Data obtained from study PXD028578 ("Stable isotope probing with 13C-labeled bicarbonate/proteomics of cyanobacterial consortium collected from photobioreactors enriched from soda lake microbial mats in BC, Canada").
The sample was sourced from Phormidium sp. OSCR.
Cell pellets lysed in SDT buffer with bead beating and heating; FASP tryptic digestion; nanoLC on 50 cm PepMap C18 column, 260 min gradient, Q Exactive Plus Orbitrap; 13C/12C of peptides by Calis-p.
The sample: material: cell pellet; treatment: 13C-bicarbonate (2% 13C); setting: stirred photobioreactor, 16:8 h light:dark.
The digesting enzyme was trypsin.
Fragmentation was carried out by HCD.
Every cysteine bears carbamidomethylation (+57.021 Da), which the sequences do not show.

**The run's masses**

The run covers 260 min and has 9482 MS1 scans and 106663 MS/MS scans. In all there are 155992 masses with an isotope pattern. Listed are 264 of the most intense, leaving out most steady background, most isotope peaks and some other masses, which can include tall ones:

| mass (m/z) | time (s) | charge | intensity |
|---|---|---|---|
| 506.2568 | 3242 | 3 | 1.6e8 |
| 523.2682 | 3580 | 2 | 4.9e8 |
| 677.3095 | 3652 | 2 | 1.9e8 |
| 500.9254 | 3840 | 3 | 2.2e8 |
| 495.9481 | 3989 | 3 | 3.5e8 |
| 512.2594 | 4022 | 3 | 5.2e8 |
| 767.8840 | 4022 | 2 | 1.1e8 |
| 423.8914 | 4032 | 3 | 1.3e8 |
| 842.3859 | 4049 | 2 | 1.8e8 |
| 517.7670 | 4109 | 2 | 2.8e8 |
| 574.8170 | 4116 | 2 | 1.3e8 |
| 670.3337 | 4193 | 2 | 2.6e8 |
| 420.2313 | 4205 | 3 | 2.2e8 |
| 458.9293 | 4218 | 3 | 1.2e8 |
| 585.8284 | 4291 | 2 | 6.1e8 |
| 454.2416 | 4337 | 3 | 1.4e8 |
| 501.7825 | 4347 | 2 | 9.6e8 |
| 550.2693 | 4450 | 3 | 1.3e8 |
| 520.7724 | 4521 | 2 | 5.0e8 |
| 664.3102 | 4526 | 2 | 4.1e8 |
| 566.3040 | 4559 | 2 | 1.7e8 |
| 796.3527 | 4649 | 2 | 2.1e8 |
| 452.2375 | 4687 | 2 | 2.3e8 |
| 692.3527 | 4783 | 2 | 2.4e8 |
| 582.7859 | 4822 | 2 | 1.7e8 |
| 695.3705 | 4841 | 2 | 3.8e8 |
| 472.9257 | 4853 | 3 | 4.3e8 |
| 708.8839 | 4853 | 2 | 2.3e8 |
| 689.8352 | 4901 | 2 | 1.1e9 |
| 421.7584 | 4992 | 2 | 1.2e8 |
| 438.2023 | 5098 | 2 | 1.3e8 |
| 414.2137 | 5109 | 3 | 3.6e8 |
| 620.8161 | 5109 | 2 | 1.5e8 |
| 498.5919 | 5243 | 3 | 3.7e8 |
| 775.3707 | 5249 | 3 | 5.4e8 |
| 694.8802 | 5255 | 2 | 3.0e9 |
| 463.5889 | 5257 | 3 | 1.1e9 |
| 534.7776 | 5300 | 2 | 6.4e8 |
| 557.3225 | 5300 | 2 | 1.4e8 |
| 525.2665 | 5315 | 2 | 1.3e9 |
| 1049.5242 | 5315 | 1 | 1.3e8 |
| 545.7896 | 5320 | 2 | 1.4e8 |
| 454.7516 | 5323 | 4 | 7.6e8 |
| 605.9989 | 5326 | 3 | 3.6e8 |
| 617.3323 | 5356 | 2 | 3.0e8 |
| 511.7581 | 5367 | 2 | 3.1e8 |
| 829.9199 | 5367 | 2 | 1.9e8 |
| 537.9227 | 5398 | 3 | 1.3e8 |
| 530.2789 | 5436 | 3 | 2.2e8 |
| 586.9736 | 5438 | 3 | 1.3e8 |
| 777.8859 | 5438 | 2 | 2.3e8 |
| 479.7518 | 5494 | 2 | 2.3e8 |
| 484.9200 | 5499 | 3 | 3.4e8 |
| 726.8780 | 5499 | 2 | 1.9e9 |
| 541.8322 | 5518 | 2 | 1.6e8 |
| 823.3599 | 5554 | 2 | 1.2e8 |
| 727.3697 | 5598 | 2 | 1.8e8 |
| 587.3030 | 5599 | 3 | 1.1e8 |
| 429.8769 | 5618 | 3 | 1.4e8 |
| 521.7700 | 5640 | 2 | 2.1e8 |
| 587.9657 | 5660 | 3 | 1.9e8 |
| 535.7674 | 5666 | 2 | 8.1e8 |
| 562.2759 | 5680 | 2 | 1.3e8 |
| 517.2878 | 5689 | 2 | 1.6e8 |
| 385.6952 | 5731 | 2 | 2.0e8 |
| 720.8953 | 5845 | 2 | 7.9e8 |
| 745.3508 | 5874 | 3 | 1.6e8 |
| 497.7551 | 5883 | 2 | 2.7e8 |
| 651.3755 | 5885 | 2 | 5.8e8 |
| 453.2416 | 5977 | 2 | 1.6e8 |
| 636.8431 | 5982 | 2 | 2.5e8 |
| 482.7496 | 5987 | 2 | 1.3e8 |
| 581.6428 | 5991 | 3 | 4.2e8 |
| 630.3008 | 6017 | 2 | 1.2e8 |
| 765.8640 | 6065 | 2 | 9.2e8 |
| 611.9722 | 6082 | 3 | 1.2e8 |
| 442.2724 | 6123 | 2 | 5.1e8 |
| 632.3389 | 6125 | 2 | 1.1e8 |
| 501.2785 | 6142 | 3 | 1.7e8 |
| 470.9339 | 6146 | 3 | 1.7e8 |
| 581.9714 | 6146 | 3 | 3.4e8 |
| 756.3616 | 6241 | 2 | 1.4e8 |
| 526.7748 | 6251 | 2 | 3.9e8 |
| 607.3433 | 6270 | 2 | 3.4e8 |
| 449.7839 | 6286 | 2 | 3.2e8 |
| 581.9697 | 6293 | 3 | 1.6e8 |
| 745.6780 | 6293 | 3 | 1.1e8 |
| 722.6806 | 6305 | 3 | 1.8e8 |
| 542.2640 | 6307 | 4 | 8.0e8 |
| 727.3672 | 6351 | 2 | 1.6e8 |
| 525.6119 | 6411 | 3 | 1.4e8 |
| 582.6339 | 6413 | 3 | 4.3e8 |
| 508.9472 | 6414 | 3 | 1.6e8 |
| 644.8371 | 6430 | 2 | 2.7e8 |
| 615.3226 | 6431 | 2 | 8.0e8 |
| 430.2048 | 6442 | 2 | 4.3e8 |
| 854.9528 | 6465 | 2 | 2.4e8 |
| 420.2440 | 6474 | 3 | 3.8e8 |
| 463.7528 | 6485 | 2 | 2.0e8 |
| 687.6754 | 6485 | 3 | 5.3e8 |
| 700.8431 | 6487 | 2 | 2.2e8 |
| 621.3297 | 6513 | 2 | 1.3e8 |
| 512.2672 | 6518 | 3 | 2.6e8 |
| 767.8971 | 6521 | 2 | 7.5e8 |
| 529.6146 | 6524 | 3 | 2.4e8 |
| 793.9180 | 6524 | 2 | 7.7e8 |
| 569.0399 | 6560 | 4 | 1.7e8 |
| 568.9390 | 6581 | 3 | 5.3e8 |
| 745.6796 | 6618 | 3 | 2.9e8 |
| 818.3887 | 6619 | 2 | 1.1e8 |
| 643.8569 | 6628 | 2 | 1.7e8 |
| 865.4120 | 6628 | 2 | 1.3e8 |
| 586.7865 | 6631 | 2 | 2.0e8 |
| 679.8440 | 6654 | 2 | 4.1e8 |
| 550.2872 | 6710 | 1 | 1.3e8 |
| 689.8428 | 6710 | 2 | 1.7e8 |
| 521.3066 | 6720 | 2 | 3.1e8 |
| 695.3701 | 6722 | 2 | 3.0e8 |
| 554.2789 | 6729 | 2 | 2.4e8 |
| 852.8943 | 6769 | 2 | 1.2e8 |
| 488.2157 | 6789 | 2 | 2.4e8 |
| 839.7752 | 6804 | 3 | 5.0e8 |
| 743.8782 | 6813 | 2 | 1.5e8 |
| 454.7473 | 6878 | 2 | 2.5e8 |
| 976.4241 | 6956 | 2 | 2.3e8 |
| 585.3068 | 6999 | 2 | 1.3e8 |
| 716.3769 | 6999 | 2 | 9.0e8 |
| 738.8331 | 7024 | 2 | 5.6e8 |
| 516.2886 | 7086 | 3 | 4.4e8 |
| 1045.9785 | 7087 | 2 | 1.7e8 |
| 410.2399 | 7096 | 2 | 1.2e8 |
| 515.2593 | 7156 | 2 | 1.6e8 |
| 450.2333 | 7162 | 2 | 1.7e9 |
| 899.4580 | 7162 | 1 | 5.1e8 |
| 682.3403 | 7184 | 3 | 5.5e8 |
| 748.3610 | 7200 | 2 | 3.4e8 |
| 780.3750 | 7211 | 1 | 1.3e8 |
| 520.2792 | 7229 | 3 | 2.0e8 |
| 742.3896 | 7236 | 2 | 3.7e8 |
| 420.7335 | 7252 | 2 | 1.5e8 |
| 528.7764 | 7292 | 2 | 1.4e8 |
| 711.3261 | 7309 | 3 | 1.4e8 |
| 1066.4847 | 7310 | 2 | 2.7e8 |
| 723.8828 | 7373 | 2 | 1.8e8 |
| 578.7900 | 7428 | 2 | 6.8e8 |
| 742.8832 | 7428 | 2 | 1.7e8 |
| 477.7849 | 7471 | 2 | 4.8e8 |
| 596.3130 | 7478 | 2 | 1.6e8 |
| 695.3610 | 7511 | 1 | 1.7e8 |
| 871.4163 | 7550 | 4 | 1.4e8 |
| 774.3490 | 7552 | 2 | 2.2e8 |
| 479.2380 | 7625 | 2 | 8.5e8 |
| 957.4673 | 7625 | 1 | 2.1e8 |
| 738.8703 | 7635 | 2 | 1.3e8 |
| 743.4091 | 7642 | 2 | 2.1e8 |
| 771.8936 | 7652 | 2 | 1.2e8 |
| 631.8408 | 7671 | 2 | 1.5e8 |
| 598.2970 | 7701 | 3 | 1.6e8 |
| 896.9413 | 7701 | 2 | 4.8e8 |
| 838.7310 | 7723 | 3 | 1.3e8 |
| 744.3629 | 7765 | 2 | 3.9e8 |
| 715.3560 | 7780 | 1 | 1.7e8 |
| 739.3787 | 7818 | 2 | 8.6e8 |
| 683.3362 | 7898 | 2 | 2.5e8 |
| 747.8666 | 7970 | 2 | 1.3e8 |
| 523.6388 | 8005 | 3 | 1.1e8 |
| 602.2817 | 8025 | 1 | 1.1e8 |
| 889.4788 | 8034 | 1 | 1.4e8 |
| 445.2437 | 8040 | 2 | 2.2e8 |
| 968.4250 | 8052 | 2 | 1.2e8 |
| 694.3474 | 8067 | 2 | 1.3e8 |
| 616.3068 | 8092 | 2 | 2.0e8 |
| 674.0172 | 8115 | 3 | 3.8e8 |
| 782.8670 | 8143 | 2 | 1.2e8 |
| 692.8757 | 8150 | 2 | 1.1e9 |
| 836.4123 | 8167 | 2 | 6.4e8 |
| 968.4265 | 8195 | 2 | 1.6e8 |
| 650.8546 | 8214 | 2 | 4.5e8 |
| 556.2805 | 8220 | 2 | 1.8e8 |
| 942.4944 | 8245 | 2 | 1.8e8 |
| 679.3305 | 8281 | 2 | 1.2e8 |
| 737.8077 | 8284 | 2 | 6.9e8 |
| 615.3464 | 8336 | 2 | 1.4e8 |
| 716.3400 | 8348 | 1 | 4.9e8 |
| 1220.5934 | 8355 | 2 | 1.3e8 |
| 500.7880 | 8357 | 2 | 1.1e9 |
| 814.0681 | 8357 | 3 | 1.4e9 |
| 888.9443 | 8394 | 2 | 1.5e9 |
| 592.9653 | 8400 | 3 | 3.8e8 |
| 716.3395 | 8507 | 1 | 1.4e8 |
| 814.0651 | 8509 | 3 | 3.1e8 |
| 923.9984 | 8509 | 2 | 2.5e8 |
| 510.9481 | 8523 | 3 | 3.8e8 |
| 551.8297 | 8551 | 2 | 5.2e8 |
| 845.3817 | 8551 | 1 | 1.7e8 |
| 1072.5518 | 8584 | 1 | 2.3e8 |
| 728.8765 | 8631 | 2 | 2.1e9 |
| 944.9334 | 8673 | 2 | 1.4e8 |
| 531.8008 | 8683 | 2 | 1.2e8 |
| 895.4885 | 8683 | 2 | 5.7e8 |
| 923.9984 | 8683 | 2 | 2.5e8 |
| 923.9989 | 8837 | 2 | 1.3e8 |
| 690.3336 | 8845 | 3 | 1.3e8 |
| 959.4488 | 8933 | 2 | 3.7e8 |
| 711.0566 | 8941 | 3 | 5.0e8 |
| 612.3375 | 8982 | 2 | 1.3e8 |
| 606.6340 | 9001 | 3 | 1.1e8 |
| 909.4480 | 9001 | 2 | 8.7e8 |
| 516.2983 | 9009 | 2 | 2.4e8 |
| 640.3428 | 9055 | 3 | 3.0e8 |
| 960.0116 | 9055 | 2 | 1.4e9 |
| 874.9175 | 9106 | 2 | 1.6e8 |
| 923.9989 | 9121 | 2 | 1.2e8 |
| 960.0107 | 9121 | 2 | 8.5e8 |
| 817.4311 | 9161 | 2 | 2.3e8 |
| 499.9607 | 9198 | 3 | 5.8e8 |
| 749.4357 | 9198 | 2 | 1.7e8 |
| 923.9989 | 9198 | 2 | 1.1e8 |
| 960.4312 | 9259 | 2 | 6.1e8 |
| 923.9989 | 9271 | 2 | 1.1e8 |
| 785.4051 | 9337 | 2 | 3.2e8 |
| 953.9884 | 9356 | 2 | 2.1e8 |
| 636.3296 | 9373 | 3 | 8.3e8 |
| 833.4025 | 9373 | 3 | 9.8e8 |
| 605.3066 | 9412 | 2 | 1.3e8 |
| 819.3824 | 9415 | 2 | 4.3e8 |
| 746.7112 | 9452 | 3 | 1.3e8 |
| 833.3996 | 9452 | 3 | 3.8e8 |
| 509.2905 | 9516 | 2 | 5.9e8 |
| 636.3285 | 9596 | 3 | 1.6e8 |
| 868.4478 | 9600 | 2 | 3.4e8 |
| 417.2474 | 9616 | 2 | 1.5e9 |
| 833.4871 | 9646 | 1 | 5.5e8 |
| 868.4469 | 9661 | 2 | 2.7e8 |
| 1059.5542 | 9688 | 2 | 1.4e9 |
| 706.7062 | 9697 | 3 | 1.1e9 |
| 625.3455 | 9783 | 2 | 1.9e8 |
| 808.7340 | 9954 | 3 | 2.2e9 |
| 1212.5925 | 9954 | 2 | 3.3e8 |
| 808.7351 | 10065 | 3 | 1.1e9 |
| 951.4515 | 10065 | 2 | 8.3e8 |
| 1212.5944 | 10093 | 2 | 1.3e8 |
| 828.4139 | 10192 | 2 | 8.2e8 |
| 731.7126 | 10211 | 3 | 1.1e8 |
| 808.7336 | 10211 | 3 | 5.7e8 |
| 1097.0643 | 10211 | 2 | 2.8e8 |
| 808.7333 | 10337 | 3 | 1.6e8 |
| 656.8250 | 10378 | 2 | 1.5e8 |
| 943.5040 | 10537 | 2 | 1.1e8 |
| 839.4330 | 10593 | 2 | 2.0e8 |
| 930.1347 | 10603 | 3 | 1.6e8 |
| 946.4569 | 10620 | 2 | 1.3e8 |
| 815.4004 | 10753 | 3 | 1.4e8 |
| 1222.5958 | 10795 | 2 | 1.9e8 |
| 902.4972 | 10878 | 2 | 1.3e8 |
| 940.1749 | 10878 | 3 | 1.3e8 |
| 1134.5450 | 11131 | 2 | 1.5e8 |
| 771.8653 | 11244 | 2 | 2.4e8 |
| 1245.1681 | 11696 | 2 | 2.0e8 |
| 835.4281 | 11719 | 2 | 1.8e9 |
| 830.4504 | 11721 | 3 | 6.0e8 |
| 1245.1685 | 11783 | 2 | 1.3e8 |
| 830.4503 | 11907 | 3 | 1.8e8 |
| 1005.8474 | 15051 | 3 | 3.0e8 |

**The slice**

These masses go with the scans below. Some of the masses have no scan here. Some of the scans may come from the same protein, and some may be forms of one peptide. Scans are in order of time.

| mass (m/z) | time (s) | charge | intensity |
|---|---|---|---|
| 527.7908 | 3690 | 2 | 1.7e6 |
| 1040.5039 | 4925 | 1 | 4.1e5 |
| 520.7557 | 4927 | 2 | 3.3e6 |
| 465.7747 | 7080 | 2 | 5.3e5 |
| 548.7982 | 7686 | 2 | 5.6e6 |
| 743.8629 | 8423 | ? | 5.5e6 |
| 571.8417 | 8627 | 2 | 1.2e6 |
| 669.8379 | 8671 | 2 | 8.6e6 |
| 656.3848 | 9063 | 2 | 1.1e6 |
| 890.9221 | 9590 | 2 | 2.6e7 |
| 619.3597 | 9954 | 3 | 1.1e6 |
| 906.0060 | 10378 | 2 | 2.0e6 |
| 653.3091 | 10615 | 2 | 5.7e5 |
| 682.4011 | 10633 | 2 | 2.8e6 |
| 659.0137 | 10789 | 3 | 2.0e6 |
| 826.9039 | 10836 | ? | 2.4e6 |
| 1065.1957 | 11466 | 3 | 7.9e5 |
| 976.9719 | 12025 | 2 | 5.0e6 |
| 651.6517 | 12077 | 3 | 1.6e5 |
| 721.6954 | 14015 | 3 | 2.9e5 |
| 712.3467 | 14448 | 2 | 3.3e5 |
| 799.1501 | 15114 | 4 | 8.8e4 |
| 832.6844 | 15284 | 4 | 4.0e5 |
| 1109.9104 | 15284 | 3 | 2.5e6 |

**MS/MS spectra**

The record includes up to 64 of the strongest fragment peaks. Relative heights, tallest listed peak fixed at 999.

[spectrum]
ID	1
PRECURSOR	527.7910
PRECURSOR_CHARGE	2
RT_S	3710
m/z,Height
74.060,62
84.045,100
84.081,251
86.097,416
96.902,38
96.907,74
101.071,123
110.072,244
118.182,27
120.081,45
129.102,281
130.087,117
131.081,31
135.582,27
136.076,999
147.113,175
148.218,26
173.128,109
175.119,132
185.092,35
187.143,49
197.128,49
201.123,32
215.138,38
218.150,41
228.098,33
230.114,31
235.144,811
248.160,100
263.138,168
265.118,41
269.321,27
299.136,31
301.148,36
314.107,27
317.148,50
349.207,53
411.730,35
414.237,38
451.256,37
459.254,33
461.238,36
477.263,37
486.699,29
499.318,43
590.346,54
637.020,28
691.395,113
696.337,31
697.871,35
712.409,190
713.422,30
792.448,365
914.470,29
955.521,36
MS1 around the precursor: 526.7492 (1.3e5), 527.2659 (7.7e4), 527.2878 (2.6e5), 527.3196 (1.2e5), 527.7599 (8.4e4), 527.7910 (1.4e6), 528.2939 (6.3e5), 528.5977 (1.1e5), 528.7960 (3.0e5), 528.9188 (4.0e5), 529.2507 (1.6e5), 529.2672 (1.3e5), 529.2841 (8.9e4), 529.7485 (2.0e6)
Best candidate: VYTTLQTTK, high
Interpreted peaks: {"immonium Y": 136.076, "a2+": 235.144, "immonium L/I": 86.097, "y7+": 792.448, "y1-H2O+": 129.102, "immonium K-NH3": 84.081, "y1+": 147.113, "b2+": 263.138, "immonium Q": 101.071, "y1-NH3+": 130.087, "y6+": 691.395, "immonium Q-NH3": 84.045, "y2+": 248.160, "immonium T": 74.060, "y5+": 590.346, "y3+": 349.207, "int. TL-CO": 187.143, "int. TL-H2O": 197.128, "int. YT": 265.118, "int. TL": 215.138, "y4+": 477.263, "y4-H2O+": 459.254, "int. QT": 230.114}

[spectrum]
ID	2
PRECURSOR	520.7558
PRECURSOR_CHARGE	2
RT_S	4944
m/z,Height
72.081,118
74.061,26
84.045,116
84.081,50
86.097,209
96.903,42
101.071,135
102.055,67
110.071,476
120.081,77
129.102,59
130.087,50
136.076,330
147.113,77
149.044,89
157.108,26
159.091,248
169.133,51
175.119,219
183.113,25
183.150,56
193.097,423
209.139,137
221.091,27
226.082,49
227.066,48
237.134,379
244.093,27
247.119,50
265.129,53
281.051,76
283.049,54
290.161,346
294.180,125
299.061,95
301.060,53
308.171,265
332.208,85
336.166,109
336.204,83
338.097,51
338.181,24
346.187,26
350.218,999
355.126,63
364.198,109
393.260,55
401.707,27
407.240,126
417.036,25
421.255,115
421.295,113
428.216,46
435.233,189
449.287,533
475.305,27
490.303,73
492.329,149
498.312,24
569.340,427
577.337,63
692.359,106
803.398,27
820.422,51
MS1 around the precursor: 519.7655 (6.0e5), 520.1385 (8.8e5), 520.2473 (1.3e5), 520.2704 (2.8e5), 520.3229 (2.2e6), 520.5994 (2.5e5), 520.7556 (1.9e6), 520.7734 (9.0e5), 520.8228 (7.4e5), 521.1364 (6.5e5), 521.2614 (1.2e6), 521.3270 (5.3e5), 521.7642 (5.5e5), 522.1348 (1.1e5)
Best candidate: GYQDSPVFK, high
Interpreted peaks: {"a2+": 193.097, "immonium Y": 136.076, "immonium Q": 101.071, "y2+": 294.180, "immonium V": 72.081, "immonium Q-NH3": 84.045, "y6+": 692.359, "immonium F": 120.081, "y1+": 147.113, "y4+": 490.303, "y5+": 577.337, "y1-H2O+": 129.102, "y7+": 820.422, "y1-NH3+": 130.087, "immonium K-NH3": 84.081, "b2+": 221.091, "y7-NH3+": 803.398, "y7-H2O++": 401.707}

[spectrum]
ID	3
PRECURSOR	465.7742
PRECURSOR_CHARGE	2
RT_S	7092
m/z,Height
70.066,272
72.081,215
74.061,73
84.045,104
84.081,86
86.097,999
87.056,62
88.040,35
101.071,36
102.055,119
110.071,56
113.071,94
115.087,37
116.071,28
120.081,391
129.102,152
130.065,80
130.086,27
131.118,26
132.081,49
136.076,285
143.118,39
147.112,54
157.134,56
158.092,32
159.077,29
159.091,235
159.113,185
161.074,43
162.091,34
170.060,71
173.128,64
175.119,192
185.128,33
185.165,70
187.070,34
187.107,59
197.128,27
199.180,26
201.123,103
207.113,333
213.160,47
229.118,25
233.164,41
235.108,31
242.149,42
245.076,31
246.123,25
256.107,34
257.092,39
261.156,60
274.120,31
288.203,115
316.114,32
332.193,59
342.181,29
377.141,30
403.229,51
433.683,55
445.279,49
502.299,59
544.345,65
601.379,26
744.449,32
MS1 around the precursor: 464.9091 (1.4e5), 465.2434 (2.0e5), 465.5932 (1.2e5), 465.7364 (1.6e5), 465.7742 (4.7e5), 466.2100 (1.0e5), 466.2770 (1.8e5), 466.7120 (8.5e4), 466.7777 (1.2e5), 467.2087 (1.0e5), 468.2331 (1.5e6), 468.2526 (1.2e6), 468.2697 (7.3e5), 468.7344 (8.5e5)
Best candidate: WSIVIANK, high
Interpreted peaks: {"immonium L/I": 86.097, "immonium W": 159.091, "immonium V": 72.081, "y1-H2O+": 129.102, "immonium K-NH3": 84.081, "y5+": 544.345, "immonium N": 87.056, "y2+": 261.156, "y3+": 332.193, "y1+": 147.112, "y4+": 445.279, "b2-H2O+": 256.107, "b2+": 274.120, "y1-NH3+": 130.086, "a2+": 246.123}

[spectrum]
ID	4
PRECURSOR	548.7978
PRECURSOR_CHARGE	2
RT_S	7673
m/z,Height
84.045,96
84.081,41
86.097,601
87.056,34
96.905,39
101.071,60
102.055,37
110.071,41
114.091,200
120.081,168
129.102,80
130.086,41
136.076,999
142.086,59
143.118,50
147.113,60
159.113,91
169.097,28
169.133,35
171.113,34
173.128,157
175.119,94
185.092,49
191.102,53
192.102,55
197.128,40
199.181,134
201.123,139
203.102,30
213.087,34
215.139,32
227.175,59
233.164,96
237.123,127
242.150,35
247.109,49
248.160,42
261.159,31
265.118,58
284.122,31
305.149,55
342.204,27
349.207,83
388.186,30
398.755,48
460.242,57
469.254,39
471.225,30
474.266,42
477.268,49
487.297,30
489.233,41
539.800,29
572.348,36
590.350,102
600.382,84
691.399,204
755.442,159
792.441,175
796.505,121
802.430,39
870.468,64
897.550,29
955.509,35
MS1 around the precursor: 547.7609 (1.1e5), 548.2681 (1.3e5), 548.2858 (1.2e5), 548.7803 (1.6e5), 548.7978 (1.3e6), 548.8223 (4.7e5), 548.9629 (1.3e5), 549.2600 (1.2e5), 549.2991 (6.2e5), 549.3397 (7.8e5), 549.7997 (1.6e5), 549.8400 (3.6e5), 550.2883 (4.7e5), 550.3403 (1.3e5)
Compared with scan 1, the neutral mass is about 42.01 Da heavier. The peaks in common include scan 1's y1+, y2+, y3+, y4+, y5+, y6+ and y7+. Shifted by that mass: scan 1's b2+ to 305.149.
Best candidate: [+42.0106]-VYTTLQTTK, high
Interpreted peaks: {"immonium Y": 136.076, "immonium L/I": 86.097, "y6+": 691.399, "a1+": 114.091, "y7+": 792.441, "int. YT-CO": 237.123, "y5+": 590.350, "immonium Q-NH3": 84.045, "y3+": 349.207, "y1-H2O+": 129.102, "y1+": 147.113, "immonium Q": 101.071, "b1+": 142.086, "int. YT": 265.118, "y4-NH3+": 460.242, "b2+": 305.149, "int. YT-H2O": 247.109, "int. TT-H2O": 185.092, "y4+": 477.268, "y2+": 248.160, "y1-NH3+": 130.086, "immonium K-NH3": 84.081, "b4-H2O+": 489.233, "int. TL-H2O": 197.128, "y8-H2O++": 469.254, "int. LQ": 242.150, "y8+": 955.509, "int. TL": 215.139, "b3-H2O+": 388.186, "int. TT": 203.102}

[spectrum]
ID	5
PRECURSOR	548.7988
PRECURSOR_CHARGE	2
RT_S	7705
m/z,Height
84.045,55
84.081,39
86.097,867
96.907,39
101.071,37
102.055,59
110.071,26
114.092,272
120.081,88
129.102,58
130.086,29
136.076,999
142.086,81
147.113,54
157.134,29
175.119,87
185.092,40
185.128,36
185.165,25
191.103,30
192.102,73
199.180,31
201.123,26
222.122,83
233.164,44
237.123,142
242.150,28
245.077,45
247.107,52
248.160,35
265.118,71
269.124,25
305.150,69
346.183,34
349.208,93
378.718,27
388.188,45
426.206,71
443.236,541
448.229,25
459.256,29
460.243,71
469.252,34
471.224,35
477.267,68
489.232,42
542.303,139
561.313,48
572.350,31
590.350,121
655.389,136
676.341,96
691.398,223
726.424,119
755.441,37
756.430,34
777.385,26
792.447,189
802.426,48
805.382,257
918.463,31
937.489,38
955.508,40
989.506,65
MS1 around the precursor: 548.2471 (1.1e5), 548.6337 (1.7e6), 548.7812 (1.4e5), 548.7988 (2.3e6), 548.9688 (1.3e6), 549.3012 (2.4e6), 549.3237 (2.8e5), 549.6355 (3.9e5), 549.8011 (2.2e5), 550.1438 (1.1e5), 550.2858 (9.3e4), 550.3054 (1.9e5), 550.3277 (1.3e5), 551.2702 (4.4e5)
Same precursor as scan 4. The peaks in common include scan 4's y1+, y2+, y3+, y4+, y5+, y6+, y7+ and y8+.
Best candidate: [+42.0106]-VYTTLQTTK, high
Interpreted peaks: {"immonium Y": 136.076, "immonium L/I": 86.097, "a1+": 114.092, "y6+": 691.398, "y7+": 792.447, "int. YT-CO": 237.123, "y5+": 590.350, "y3+": 349.208, "b1+": 142.086, "int. YT": 265.118, "y4-NH3+": 460.243, "b2+": 305.150, "y4+": 477.267, "y1-H2O+": 129.102, "immonium Q-NH3": 84.045, "y1+": 147.113, "int. YT-H2O": 247.107, "b3-H2O+": 388.188, "b4-H2O+": 489.232, "y8+": 955.508, "immonium K-NH3": 84.081, "immonium Q": 101.071, "y2+": 248.160, "y8-H2O++": 469.252, "y1-NH3+": 130.086, "y4-H2O+": 459.256, "int. LQ": 242.150}
Likely also present: RAYGIDEIALVPGNR, 3+, precursor 548.63. Ions: y1+ 175.119, y3+ 346.183, y4+ 443.236, b4+ 448.229, y5+ 542.303, b5+ 561.313, y6+ 655.389, b6+ 676.341, y7+ 726.424, b7+ 805.382, b8+ 918.463, b9+ 989.506

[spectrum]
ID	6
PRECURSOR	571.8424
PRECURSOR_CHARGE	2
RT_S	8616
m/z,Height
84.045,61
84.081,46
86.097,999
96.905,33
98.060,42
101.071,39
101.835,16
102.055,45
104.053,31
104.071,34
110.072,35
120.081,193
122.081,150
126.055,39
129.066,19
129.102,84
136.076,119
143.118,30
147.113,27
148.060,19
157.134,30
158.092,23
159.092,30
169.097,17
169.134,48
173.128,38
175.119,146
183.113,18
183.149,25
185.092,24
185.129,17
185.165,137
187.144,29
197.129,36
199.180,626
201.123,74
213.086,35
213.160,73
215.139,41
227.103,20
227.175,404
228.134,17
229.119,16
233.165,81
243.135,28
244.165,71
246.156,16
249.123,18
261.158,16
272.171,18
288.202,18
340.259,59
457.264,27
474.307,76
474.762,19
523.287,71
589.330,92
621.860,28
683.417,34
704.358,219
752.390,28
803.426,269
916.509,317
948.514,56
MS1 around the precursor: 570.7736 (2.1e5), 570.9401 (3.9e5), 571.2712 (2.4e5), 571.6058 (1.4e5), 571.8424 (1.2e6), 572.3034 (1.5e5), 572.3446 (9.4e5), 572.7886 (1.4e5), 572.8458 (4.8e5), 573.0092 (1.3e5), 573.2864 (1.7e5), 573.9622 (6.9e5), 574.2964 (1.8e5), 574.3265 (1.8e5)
Best candidate: ILIVDDSIVR, low; or LIIVDDSIVR, low
Protein: Amidophosphoribosyltransferase (purF, A0A1U7J9N2, Phormidium tenue)
Interpreted peaks, taking the likeliest candidate: {"immonium L/I": 86.097, "a2+": 199.180, "b2+": 227.175, "y8+": 916.509, "y7+": 803.426, "y6+": 704.358, "y1+": 175.119, "int. IV-CO": 185.165, "y5+": 589.330, "y4+": 474.307, "int. SI": 201.123, "int. IV": 213.160, "b3+": 340.259, "int. SI-CO": 173.128, "y1-NH3+": 158.092, "int. SI-H2O": 183.113}

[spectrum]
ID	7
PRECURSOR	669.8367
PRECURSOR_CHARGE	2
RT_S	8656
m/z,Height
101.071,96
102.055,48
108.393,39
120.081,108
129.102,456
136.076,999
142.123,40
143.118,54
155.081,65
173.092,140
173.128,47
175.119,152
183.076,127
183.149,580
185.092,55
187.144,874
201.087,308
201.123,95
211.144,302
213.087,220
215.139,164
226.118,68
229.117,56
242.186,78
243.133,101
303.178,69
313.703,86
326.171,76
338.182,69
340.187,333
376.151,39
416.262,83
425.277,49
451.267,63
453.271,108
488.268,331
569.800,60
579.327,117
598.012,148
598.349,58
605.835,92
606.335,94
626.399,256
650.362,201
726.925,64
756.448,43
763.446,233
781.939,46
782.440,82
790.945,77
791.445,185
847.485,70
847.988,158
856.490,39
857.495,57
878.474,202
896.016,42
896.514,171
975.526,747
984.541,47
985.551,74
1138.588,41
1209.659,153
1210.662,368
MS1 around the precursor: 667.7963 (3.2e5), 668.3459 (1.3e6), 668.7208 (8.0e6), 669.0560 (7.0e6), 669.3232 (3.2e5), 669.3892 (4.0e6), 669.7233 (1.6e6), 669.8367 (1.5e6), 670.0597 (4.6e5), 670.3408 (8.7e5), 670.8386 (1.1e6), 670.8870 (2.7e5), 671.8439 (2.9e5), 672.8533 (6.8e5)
Best candidate: EAYPDLAQLYR, high
Interpreted peaks: {"immonium Y": 136.076, "y8+": 975.526, "y8++": 488.268, "b2+": 201.087, "y6+": 763.446, "y7+": 878.474, "y5+": 650.362, "y1+": 175.119, "a2+": 173.092, "b2-H2O+": 183.076, "y4+": 579.327, "immonium Q": 101.071, "int. PDL": 326.171, "y2+": 338.182, "y3+": 451.267, "y9++": 569.800, "a1+": 102.055, "y9+": 1138.588, "int. YPD": 376.151}

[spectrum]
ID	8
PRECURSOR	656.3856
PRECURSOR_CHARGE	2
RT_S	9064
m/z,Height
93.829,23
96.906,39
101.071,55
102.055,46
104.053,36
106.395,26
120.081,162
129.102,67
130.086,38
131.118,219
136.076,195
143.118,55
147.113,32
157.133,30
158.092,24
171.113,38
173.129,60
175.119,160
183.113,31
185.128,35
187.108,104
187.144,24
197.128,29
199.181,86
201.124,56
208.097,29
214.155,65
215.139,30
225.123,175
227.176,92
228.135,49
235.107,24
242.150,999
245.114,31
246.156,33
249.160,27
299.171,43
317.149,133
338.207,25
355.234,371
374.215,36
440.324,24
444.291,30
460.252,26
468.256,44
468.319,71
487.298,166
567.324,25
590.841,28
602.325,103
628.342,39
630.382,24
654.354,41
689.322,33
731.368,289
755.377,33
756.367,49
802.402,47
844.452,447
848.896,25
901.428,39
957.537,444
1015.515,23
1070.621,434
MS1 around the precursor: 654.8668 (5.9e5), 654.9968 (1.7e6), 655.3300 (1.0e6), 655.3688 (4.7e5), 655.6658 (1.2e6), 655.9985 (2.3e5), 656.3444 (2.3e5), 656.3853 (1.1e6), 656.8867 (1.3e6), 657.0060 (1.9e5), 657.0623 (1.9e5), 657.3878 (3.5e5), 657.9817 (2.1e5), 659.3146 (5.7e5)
Best candidate: IQILLEDIQAR, high
Interpreted peaks: {"b2+": 242.150, "y7+": 844.452, "y8+": 957.537, "y9+": 1070.621, "b3+": 355.234, "y6+": 731.368, "b2-NH3+": 225.123, "y4+": 487.298, "y1+": 175.119, "y5+": 602.325, "int. IL": 227.176, "int. IL-CO": 199.181, "b4+": 468.319, "a2+": 214.155, "immonium Q": 101.071, "immonium E": 102.055, "y3+": 374.215, "y2+": 246.156, "y10-H2O++": 590.841, "b3-NH3+": 338.207, "a4+": 440.324, "y1-NH3+": 158.092}

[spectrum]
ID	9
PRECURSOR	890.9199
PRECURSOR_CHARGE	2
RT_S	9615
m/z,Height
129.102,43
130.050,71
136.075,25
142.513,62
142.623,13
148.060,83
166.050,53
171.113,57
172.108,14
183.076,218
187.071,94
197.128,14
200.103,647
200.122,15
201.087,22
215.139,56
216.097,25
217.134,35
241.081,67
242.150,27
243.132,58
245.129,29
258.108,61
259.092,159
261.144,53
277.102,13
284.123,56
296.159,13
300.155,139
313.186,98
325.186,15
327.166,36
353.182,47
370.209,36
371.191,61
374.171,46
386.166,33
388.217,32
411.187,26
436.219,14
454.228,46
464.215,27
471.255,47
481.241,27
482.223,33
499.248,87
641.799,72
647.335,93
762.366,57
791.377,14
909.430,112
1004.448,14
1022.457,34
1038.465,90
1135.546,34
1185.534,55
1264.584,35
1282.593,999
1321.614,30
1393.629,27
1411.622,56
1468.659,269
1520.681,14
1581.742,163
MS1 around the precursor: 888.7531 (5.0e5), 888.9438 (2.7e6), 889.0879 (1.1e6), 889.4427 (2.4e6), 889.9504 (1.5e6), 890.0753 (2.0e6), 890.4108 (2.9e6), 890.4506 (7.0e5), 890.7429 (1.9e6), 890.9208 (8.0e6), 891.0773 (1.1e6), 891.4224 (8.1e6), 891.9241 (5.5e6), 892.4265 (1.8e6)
Best candidate: AQLGEPFEFDRETLE, high
Interpreted peaks: {"y10+": 1282.593, "b2+": 200.103, "y12+": 1468.659, "b2-NH3+": 183.076, "y13+": 1581.742, "int. LGE": 300.155, "y7+": 909.430, "b3+": 313.186, "int. GE": 187.071, "y5+": 647.335, "y8+": 1038.465, "b5+": 499.248, "y1+": 148.060, "y10++": 641.799, "y1-H2O+": 130.050, "y2-H2O+": 243.132, "int. LG": 171.113, "y6+": 762.366, "y11+": 1411.622, "int. TL": 215.139, "int. GEP": 284.123, "y9+": 1185.534, "y2+": 261.144, "a5+": 471.255, "b4-NH3+": 353.182, "int. EPF": 374.171, "b4+": 370.209, "int. PF-CO": 217.134, "y10-H2O+": 1264.584, "b5-NH3+": 482.223, "int. PF": 245.129, "y11-H2O+": 1393.629, "int. QL": 242.150, "b5-H2O+": 481.241, "int. TL-H2O": 197.128, "a2+": 172.108, "y13++": 791.377, "b3-NH3+": 296.159}

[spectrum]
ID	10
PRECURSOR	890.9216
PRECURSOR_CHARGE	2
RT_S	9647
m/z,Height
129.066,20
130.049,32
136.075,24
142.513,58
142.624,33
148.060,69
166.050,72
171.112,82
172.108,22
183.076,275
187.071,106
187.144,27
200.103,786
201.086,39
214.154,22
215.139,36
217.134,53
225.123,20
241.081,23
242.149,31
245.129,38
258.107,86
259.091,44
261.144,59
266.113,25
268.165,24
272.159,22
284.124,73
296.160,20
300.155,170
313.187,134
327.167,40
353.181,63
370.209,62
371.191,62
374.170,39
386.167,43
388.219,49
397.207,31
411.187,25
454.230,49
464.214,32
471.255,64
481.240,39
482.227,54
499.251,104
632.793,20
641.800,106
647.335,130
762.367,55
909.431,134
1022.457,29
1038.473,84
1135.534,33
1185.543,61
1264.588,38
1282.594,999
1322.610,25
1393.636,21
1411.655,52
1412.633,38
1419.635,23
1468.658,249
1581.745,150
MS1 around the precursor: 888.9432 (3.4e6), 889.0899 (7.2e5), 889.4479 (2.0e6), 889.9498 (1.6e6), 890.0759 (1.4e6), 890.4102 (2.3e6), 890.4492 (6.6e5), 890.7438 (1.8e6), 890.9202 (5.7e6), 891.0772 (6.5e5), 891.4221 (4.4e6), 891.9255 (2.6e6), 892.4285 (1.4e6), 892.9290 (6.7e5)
Same precursor as scan 9. Recurring here: that scan's y6+, y7+, y8+, y9+, y10+, y10++, y12+ and y13+.
Best candidate: AQLGEPFEFDRETLE, high
Interpreted peaks: {"y10+": 1282.594, "b2+": 200.103, "b2-NH3+": 183.076, "y12+": 1468.658, "int. LGE": 300.155, "y13+": 1581.745, "b3+": 313.187, "y7+": 909.431, "y5+": 647.335, "int. GE": 187.071, "y10++": 641.800, "b5+": 499.251, "y8+": 1038.473, "int. LG": 171.112, "int. GEP": 284.124, "y1+": 148.060, "a5+": 471.255, "b4-NH3+": 353.181, "b4+": 370.209, "y9+": 1185.543, "y2+": 261.144, "y6+": 762.367, "b5-NH3+": 482.227, "int. PF-CO": 217.134, "int. EPF": 374.170, "b5-H2O+": 481.240, "int. PF": 245.129, "y10-H2O+": 1264.588, "int. TL": 215.139, "y1-H2O+": 130.049, "int. QL": 242.149, "int. LGEP": 397.207, "int. TL-CO": 187.144, "int. GEP-H2O": 266.113, "a2+": 172.108, "int. QL-CO": 214.154, "y11-H2O+": 1393.636, "b3-NH3+": 296.160, "y10-H2O++": 632.793}

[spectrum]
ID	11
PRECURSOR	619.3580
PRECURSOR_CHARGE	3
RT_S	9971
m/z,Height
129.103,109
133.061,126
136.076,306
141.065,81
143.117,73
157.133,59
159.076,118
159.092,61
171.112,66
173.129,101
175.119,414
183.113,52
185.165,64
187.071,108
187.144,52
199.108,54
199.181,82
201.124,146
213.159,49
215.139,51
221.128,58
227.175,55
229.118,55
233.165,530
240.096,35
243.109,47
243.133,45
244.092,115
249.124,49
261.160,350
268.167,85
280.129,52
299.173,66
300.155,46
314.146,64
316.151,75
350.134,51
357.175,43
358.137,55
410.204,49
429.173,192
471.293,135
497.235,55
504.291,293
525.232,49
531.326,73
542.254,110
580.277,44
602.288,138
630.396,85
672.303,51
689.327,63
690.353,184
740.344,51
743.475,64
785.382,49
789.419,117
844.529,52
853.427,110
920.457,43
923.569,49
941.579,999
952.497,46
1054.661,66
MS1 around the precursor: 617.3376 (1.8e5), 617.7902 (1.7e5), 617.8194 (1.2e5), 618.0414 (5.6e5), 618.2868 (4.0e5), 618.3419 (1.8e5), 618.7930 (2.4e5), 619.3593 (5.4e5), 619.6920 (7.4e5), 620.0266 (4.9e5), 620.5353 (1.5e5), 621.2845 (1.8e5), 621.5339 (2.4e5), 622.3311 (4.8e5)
Best candidate: LFIDQNAIPTLVEVKR, high
Interpreted peaks: {"y8+": 941.579, "a2+": 233.165, "y1+": 175.119, "b2+": 261.160, "int. DQNA": 429.173, "y8++": 471.293, "y5+": 630.396, "y4+": 531.326, "int. NAI": 299.173, "y9+": 1054.661, "y6+": 743.475, "int. QNA": 314.146, "int. DQN": 358.137, "y7+": 844.529, "b7-NH3+": 785.382, "y8-H2O+": 923.569, "int. IDQ": 357.175}

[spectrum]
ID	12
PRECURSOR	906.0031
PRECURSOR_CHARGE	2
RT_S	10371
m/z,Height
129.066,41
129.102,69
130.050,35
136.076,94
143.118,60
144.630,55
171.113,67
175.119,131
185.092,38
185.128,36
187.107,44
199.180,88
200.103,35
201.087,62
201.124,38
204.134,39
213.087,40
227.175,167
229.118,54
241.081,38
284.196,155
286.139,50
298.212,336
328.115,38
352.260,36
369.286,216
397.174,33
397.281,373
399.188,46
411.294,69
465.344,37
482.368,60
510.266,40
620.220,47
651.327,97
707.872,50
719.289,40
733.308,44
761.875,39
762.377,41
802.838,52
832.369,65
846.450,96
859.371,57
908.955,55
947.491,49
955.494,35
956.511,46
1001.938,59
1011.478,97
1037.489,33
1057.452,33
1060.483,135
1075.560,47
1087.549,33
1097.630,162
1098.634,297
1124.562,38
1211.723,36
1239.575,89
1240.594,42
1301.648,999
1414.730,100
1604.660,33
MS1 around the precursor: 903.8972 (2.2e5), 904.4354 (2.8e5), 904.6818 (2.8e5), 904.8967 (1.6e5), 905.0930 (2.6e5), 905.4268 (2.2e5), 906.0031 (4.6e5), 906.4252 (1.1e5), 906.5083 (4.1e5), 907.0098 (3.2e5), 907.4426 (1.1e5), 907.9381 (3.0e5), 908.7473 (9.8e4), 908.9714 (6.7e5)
Best candidate: LLAVIPEQTPVQEAFR, high
Interpreted peaks: {"y11+": 1301.648, "b4+": 397.281, "b3+": 298.212, "a4+": 369.286, "b2+": 227.175, "int. LAV": 284.196, "y1+": 175.119, "y12+": 1414.730, "y11++": 651.327, "y7+": 846.450, "a2+": 199.180, "int. AV": 171.113, "int. EA": 201.087, "int. AV-CO": 143.118, "y12++": 707.872, "y8+": 947.491, "y9+": 1075.560, "int. LA": 185.128}

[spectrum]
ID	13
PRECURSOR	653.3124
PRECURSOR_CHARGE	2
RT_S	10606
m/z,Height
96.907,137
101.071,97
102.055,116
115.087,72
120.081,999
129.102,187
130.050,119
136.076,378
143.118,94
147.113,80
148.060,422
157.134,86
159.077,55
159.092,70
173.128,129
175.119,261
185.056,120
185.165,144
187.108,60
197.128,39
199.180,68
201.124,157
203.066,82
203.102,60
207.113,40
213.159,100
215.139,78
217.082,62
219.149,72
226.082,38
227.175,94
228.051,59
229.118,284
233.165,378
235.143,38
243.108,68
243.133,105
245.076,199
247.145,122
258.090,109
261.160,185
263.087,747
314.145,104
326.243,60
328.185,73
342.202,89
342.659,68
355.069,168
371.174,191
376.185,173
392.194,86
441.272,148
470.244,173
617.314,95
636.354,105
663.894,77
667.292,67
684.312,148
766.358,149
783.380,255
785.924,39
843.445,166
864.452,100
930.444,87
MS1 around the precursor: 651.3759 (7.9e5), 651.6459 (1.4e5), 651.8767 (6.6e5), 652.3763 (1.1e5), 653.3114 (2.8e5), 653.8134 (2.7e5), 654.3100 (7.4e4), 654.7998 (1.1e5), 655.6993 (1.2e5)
Best candidate: QNAPCIVFIDE, high
Interpreted peaks: {"immonium F": 120.081, "y2+": 263.087, "y1+": 148.060, "b7+": 783.380, "y2-H2O+": 245.076, "int. PCI": 371.174, "int. PCIV": 470.244, "int. FID": 376.185, "b7-NH3+": 766.358, "b6+": 684.312, "y1-H2O+": 130.050, "immonium E": 102.055, "b3+": 314.145, "a1+": 101.071, "int. PCIVF": 617.314, "b8+": 930.444, "b2+": 243.108, "b6-NH3+": 667.292, "b2-NH3+": 226.082}

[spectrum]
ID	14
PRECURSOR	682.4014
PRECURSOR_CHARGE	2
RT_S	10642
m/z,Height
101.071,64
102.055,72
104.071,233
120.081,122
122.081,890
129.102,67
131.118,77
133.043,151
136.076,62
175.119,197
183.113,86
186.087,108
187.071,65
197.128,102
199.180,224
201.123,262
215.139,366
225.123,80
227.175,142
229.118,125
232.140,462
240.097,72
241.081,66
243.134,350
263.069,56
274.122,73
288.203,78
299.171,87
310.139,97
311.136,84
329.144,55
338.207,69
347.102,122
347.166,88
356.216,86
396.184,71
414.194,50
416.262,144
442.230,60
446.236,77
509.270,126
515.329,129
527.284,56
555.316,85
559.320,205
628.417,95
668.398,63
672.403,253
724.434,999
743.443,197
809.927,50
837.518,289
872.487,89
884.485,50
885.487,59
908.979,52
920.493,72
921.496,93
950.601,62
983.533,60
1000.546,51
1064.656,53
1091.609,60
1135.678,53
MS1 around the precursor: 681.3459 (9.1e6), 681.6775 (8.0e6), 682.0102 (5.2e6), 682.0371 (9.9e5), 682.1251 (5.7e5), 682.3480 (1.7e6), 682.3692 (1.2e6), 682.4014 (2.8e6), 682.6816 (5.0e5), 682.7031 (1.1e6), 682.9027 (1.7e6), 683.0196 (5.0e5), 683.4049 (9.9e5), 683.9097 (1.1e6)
Best candidate: EVANLLPPELLR, high
Interpreted peaks: {"y6+": 724.434, "y7+": 837.518, "a2+": 201.123, "y1+": 175.119, "b5-H2O+": 509.270, "b2+": 229.118, "int. ANL": 299.171, "int. ELL": 356.216, "y2+": 288.203, "a1+": 102.055, "b4-H2O+": 396.184, "int. ELL-H2O": 338.207, "y8+": 950.601, "b5+": 527.284, "y10+": 1135.678, "b4+": 414.194}

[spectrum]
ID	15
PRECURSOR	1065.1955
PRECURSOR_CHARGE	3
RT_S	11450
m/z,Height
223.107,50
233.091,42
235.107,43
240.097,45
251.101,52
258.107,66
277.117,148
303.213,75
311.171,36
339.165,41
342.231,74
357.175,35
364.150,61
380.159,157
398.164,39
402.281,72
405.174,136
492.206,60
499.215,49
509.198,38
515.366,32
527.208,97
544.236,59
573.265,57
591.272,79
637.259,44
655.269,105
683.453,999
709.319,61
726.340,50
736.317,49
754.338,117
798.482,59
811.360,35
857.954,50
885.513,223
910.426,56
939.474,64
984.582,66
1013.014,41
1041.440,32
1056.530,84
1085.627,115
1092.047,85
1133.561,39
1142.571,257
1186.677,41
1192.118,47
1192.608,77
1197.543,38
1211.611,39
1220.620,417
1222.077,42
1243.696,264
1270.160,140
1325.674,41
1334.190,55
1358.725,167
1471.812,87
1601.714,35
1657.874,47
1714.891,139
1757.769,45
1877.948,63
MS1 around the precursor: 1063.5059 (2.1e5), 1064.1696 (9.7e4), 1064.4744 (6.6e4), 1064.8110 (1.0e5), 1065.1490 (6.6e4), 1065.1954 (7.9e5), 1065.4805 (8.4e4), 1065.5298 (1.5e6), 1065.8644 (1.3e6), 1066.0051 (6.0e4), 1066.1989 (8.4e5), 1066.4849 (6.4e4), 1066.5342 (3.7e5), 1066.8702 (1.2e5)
Best candidate: unidentified

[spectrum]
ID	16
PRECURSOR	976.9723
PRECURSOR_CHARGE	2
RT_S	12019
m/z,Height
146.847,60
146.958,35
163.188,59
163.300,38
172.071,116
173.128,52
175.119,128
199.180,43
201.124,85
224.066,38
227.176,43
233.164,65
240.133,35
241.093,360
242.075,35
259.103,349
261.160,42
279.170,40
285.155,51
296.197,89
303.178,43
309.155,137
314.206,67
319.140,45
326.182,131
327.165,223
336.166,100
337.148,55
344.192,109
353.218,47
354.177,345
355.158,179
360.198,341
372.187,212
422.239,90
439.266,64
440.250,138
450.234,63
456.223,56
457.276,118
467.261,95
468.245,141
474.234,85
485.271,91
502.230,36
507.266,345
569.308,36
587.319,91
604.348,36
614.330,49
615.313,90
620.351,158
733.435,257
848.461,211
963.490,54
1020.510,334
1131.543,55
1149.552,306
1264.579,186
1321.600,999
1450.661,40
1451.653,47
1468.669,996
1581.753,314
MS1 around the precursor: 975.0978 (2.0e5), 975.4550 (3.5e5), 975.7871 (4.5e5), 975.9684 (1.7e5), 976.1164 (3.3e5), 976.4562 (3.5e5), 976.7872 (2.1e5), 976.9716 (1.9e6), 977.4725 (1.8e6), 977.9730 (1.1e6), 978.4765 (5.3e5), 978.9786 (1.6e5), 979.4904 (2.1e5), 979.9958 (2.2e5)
Best candidate: GNSLLFGDEGN[+0.9840]DLLFGQR, high
Interpreted peaks: {"y12+": 1321.600, "y13+": 1468.669, "b3-H2O+": 241.093, "b3+": 259.103, "b4-H2O+": 354.177, "y4+": 507.266, "y3+": 360.198, "y9+": 1020.510, "y14+": 1581.753, "y10+": 1149.552, "y6+": 733.435, "b4+": 372.187, "y7+": 848.461, "y11+": 1264.579, "b4-NH3+": 355.158, "y5+": 620.351, "b5-NH3+": 468.245, "y1+": 175.119, "a5+": 457.276, "b2+": 172.071, "a4+": 344.192, "b5-H2O+": 467.261, "b5+": 485.271, "b6-NH3+": 615.313, "int. SLL-H2O": 296.197, "int. SL": 201.124, "int. SLL": 314.206, "int. LF-CO": 233.164, "y10-H2O+": 1131.543, "y8+": 963.490, "int. SL-CO": 173.128, "b6-H2O+": 614.330, "y13-NH3+": 1451.653, "y2+": 303.178, "int. LL": 227.176, "int. LL-CO": 199.180, "int. LF": 261.160, "y13-H2O+": 1450.661, "b3-NH3+": 242.075}

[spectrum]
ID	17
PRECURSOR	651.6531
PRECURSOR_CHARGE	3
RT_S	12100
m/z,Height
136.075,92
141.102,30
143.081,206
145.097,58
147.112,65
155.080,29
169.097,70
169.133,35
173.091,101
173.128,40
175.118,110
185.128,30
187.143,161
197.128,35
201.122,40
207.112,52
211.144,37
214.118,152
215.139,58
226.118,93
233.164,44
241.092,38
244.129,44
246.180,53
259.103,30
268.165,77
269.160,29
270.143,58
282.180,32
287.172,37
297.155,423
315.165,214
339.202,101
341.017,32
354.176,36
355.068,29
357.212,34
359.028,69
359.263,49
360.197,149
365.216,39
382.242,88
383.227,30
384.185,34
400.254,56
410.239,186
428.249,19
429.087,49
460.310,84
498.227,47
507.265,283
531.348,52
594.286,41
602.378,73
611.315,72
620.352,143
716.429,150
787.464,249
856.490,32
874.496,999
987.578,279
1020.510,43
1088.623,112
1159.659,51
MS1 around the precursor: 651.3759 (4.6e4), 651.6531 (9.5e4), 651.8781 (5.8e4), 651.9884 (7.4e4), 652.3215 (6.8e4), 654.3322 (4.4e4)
Same neutral mass as scan 16, in a different charge state. Recurring here: that scan's b3+, y1+, y3+, y4+, y5+ and y9+.
Best candidate: GNSLLFGDEGN[+0.9840]DLLFGQR, medium; or GNSLLFGDEGNDLLFGQR as its M+1 isotope, very low
Interpreted peaks, taking the likeliest candidate: {"y4+": 507.265, "y3+": 360.197, "y5+": 620.352, "y1+": 175.118, "y9+": 1020.510, "b3-H2O+": 241.092, "b4-H2O+": 354.176, "b3+": 259.103}

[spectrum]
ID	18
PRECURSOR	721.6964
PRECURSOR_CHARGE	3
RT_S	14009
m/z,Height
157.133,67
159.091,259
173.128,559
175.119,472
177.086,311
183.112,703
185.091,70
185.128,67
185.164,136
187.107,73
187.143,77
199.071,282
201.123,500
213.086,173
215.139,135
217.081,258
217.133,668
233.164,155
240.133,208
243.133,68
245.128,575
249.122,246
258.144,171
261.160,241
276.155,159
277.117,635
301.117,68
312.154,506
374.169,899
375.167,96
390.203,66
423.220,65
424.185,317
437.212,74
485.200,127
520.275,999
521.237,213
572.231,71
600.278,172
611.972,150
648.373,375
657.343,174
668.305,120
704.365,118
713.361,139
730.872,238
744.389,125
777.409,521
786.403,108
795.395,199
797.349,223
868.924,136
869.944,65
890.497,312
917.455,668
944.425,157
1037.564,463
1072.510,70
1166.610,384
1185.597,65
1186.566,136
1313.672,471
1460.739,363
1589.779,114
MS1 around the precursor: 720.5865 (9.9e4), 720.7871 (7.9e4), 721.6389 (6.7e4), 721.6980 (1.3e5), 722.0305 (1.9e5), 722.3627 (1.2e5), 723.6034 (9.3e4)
Best candidate: ISEPFEFFEFIEKPFEK, high
Interpreted peaks: {"y4+": 520.275, "int. EPF": 374.169, "b2-H2O+": 183.112, "int. PF-CO": 217.133, "y14++": 917.455, "int. FE": 277.117, "int. PF": 245.128, "a2+": 173.128, "y6+": 777.409, "b3-H2O+": 312.154, "b2+": 201.123, "y10+": 1313.672, "y8+": 1037.564, "y9+": 1166.610, "y5+": 648.373, "y11+": 1460.739, "int. FEF": 424.185, "y7+": 890.497, "int. SE-H2O": 199.071, "int. SE": 217.081, "int. FE-CO": 249.122, "int. FI": 261.160, "y11++": 730.872, "int. PFEFFE": 797.349, "int. PFEF": 521.237, "y12++": 795.395, "y10++": 657.343, "y2-H2O+": 258.144, "y2+": 276.155, "int. FI-CO": 233.164, "y14+++": 611.972, "y13++": 868.924, "int. IE-CO": 215.139, "int. PFEFF": 668.305, "y12+": 1589.779, "int. IE": 243.133, "int. EFI": 390.203, "y3+": 423.220}

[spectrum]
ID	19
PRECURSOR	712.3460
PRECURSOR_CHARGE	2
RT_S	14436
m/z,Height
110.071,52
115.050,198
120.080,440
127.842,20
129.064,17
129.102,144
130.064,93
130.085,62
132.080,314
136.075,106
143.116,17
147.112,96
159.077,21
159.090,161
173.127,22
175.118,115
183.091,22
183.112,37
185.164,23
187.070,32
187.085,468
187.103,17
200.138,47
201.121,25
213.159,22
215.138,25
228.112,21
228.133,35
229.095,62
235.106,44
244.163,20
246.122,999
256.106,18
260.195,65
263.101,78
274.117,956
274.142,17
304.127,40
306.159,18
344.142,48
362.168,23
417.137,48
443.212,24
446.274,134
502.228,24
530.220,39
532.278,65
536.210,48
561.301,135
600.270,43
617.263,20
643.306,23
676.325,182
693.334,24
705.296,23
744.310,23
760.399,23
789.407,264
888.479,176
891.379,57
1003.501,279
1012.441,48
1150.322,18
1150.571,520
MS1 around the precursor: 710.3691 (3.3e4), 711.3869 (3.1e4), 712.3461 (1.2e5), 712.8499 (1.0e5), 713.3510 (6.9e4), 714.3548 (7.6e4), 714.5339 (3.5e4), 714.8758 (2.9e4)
Best candidate: SWFDVLDDWLK, high
Interpreted peaks: {"a2+": 246.122, "b2+": 274.117, "y9+": 1150.571, "immonium F": 120.080, "y8+": 1003.501, "y6+": 789.407, "y5+": 676.325, "y7+": 888.479, "immonium W": 159.090, "y1-H2O+": 129.102, "y4+": 561.301, "y3+": 446.274, "y1+": 147.112, "int. FD": 263.101, "y2+": 260.195, "y1-NH3+": 130.085, "b4+": 536.210, "int. DDW": 417.137, "int. LDD": 344.142, "int. FD-CO": 235.106, "int. LDDW": 530.220, "int. DVLD": 443.212, "int. VL-CO": 185.164, "int. FDV": 362.168, "int. VL": 213.159, "b5-H2O+": 617.263, "b2-H2O+": 256.106}

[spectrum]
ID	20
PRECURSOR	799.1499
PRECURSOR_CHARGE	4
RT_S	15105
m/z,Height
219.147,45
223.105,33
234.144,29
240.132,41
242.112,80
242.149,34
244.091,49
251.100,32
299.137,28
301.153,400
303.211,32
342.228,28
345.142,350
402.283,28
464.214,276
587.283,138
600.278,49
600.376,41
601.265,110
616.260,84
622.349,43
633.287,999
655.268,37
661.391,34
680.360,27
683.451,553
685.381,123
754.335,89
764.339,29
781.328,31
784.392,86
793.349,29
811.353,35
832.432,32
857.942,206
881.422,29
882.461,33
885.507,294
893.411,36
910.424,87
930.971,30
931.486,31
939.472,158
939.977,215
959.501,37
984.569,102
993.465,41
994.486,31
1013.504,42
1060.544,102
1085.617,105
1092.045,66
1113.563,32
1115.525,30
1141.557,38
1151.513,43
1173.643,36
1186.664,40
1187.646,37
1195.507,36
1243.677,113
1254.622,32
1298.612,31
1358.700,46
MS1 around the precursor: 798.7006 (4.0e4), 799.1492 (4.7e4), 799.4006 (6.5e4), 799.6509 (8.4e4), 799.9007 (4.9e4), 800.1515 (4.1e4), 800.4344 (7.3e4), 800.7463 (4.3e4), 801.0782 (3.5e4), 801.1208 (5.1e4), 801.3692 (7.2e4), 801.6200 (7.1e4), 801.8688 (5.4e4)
Best candidate: unidentified

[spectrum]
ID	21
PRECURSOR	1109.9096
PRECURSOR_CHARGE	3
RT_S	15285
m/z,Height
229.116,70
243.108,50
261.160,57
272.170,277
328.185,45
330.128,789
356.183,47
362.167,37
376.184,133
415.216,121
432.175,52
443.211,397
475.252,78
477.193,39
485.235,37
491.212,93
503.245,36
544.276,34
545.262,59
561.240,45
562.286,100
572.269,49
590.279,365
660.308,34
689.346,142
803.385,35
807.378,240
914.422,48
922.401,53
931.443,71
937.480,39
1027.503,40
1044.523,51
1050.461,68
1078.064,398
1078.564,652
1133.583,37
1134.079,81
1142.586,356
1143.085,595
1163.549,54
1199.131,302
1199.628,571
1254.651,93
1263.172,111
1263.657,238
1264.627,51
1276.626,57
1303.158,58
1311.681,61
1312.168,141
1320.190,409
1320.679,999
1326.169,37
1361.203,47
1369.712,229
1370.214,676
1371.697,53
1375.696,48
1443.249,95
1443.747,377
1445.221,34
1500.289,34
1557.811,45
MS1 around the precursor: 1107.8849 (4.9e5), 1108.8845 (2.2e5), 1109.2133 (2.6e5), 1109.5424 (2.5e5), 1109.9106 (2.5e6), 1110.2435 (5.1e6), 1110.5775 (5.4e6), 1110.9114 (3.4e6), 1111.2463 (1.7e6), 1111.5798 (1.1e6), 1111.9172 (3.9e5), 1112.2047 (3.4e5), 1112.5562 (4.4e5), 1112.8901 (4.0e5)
Best candidate: DVDLFVNQIEPALNVIRDLLQDFVCEPR, high
Interpreted peaks: {"b3+": 330.128, "y23++ isotope": 1370.214, "y18++ isotope": 1078.564, "y19++ isotope": 1143.085, "y20++ isotope": 1199.628, "y22++": 1320.190, "y18++": 1078.064, "b4+": 443.211, "b5+": 590.279, "y19++": 1142.586, "y20++": 1199.131, "y2+": 272.170, "y6+": 807.378, "y23++": 1369.712, "b6+": 689.346, "int. DLF": 376.184, "a4+": 415.216, "y21++": 1263.172, "a5+": 562.286, "y24++": 1443.249, "y21-NH3++": 1254.651, "y19-NH3++": 1134.079, "int. VDLF": 475.252, "b8+": 931.443, "int. DL": 229.116, "y8+": 1050.461, "y22-NH3++": 1311.681, "y10+": 1276.626, "int. LF": 261.160, "y9+": 1163.549, "y7+": 922.401, "b9+": 1044.523, "int. NQ": 243.108, "b5-H2O+": 572.269, "b8-NH3+": 914.422, "y23-NH3++": 1361.203, "int. VDL": 328.185, "y4+": 561.240, "b9-NH3+": 1027.503, "y15++": 937.480, "int. DFV": 362.167, "int. NQIE": 485.235, "b23-NH3++": 1326.169, "y19-H2O++": 1133.583, "b7+": 803.385, "y5+": 660.308}

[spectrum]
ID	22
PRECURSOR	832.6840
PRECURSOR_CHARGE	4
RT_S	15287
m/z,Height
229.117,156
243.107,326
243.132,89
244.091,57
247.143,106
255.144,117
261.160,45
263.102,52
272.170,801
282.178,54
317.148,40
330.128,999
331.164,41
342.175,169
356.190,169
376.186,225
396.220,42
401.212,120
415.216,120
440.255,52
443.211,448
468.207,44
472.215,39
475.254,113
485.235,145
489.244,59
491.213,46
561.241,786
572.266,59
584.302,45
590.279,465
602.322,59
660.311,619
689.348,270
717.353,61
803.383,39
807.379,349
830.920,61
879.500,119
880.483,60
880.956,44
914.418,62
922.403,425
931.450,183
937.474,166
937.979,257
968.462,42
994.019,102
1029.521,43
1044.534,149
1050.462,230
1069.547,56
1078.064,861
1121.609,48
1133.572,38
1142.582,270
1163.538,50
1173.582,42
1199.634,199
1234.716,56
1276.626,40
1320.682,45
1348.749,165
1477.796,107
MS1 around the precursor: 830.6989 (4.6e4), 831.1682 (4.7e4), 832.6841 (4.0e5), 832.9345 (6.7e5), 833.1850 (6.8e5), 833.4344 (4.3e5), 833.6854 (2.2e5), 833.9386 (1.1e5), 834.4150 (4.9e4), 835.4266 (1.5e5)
The same neutral mass as scan 21, in a different charge state and at about the same time. Recurring here: that scan's y6+, y7+, y8+, y9+, y10+, y15++, y18++ and y19++.
Best candidate: DVDLFVNQIEPALNVIRDLLQDFVCEPR, high
Interpreted peaks: {"b3+": 330.128, "y18++": 1078.064, "y2+": 272.170, "y4+": 561.241, "y5+": 660.311, "b5+": 590.279, "b4+": 443.211, "y7+": 922.403, "y6+": 807.379, "int. NQ": 243.107, "b6+": 689.348, "y19++": 1142.582, "y15++ isotope": 937.979, "y8+": 1050.462, "int. DLF": 376.186, "b8+": 931.450, "int. VNQ": 342.175, "int. NQI": 356.190, "y15++": 937.474, "int. DL": 229.117, "b9+": 1044.534, "int. NQIE": 485.235, "a4+": 415.216, "y3+": 401.212, "y2-NH3+": 255.144, "int. VDLF": 475.254, "int. FV": 247.143, "y16++": 994.019, "int. IE": 243.132, "b8-NH3+": 914.418, "y13++": 830.920, "int. FVNQ": 489.244, "b5-H2O+": 572.266, "int. QD": 244.091, "y18-NH3++": 1069.547, "int. PAL": 282.178, "int. DF": 263.102, "y9+": 1163.538, "int. LF": 261.160, "b10+": 1173.582, "int. PALN": 396.220, "y10+": 1276.626, "b7+": 803.383, "y19-H2O++": 1133.572}

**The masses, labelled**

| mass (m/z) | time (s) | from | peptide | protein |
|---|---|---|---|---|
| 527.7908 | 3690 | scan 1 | VYTTLQTTK | - |
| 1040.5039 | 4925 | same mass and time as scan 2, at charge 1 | GYQDSPVFK | - |
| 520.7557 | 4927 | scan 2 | GYQDSPVFK | - |
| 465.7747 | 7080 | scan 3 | WSIVIANK | - |
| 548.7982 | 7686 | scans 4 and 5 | [+42.0106]-VYTTLQTTK | - |
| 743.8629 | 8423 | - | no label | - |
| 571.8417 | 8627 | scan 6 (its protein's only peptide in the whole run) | ILIVDDSIVR (I or L uncertain) | purF (rests on one peptide) |
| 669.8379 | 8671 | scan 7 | EAYPDLAQLYR | - |
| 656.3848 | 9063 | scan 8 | IQILLEDIQAR | - |
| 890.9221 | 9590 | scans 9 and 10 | AQLGEPFEFDRETLE | - |
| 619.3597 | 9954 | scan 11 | LFIDQNAIPTLVEVKR | - |
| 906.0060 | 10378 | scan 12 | LLAVIPEQTPVQEAFR | - |
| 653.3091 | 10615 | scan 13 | QNAPCIVFIDE | - |
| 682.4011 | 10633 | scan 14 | EVANLLPPELLR | - |
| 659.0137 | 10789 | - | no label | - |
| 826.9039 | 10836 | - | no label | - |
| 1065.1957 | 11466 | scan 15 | no label | - |
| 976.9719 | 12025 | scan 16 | GNSLLFGDEGN[+0.9840]DLLFGQR | - |
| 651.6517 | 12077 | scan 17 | GNSLLFGDEGN[+0.9840]DLLFGQR (uncertain) | - |
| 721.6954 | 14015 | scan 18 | ISEPFEFFEFIEKPFEK | - |
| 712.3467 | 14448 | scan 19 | SWFDVLDDWLK | - |
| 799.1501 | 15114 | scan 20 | no label | - |
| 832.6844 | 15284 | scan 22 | DVDLFVNQIEPALNVIRDLLQDFVCEPR | - |
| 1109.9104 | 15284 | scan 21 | DVDLFVNQIEPALNVIRDLLQDFVCEPR | - |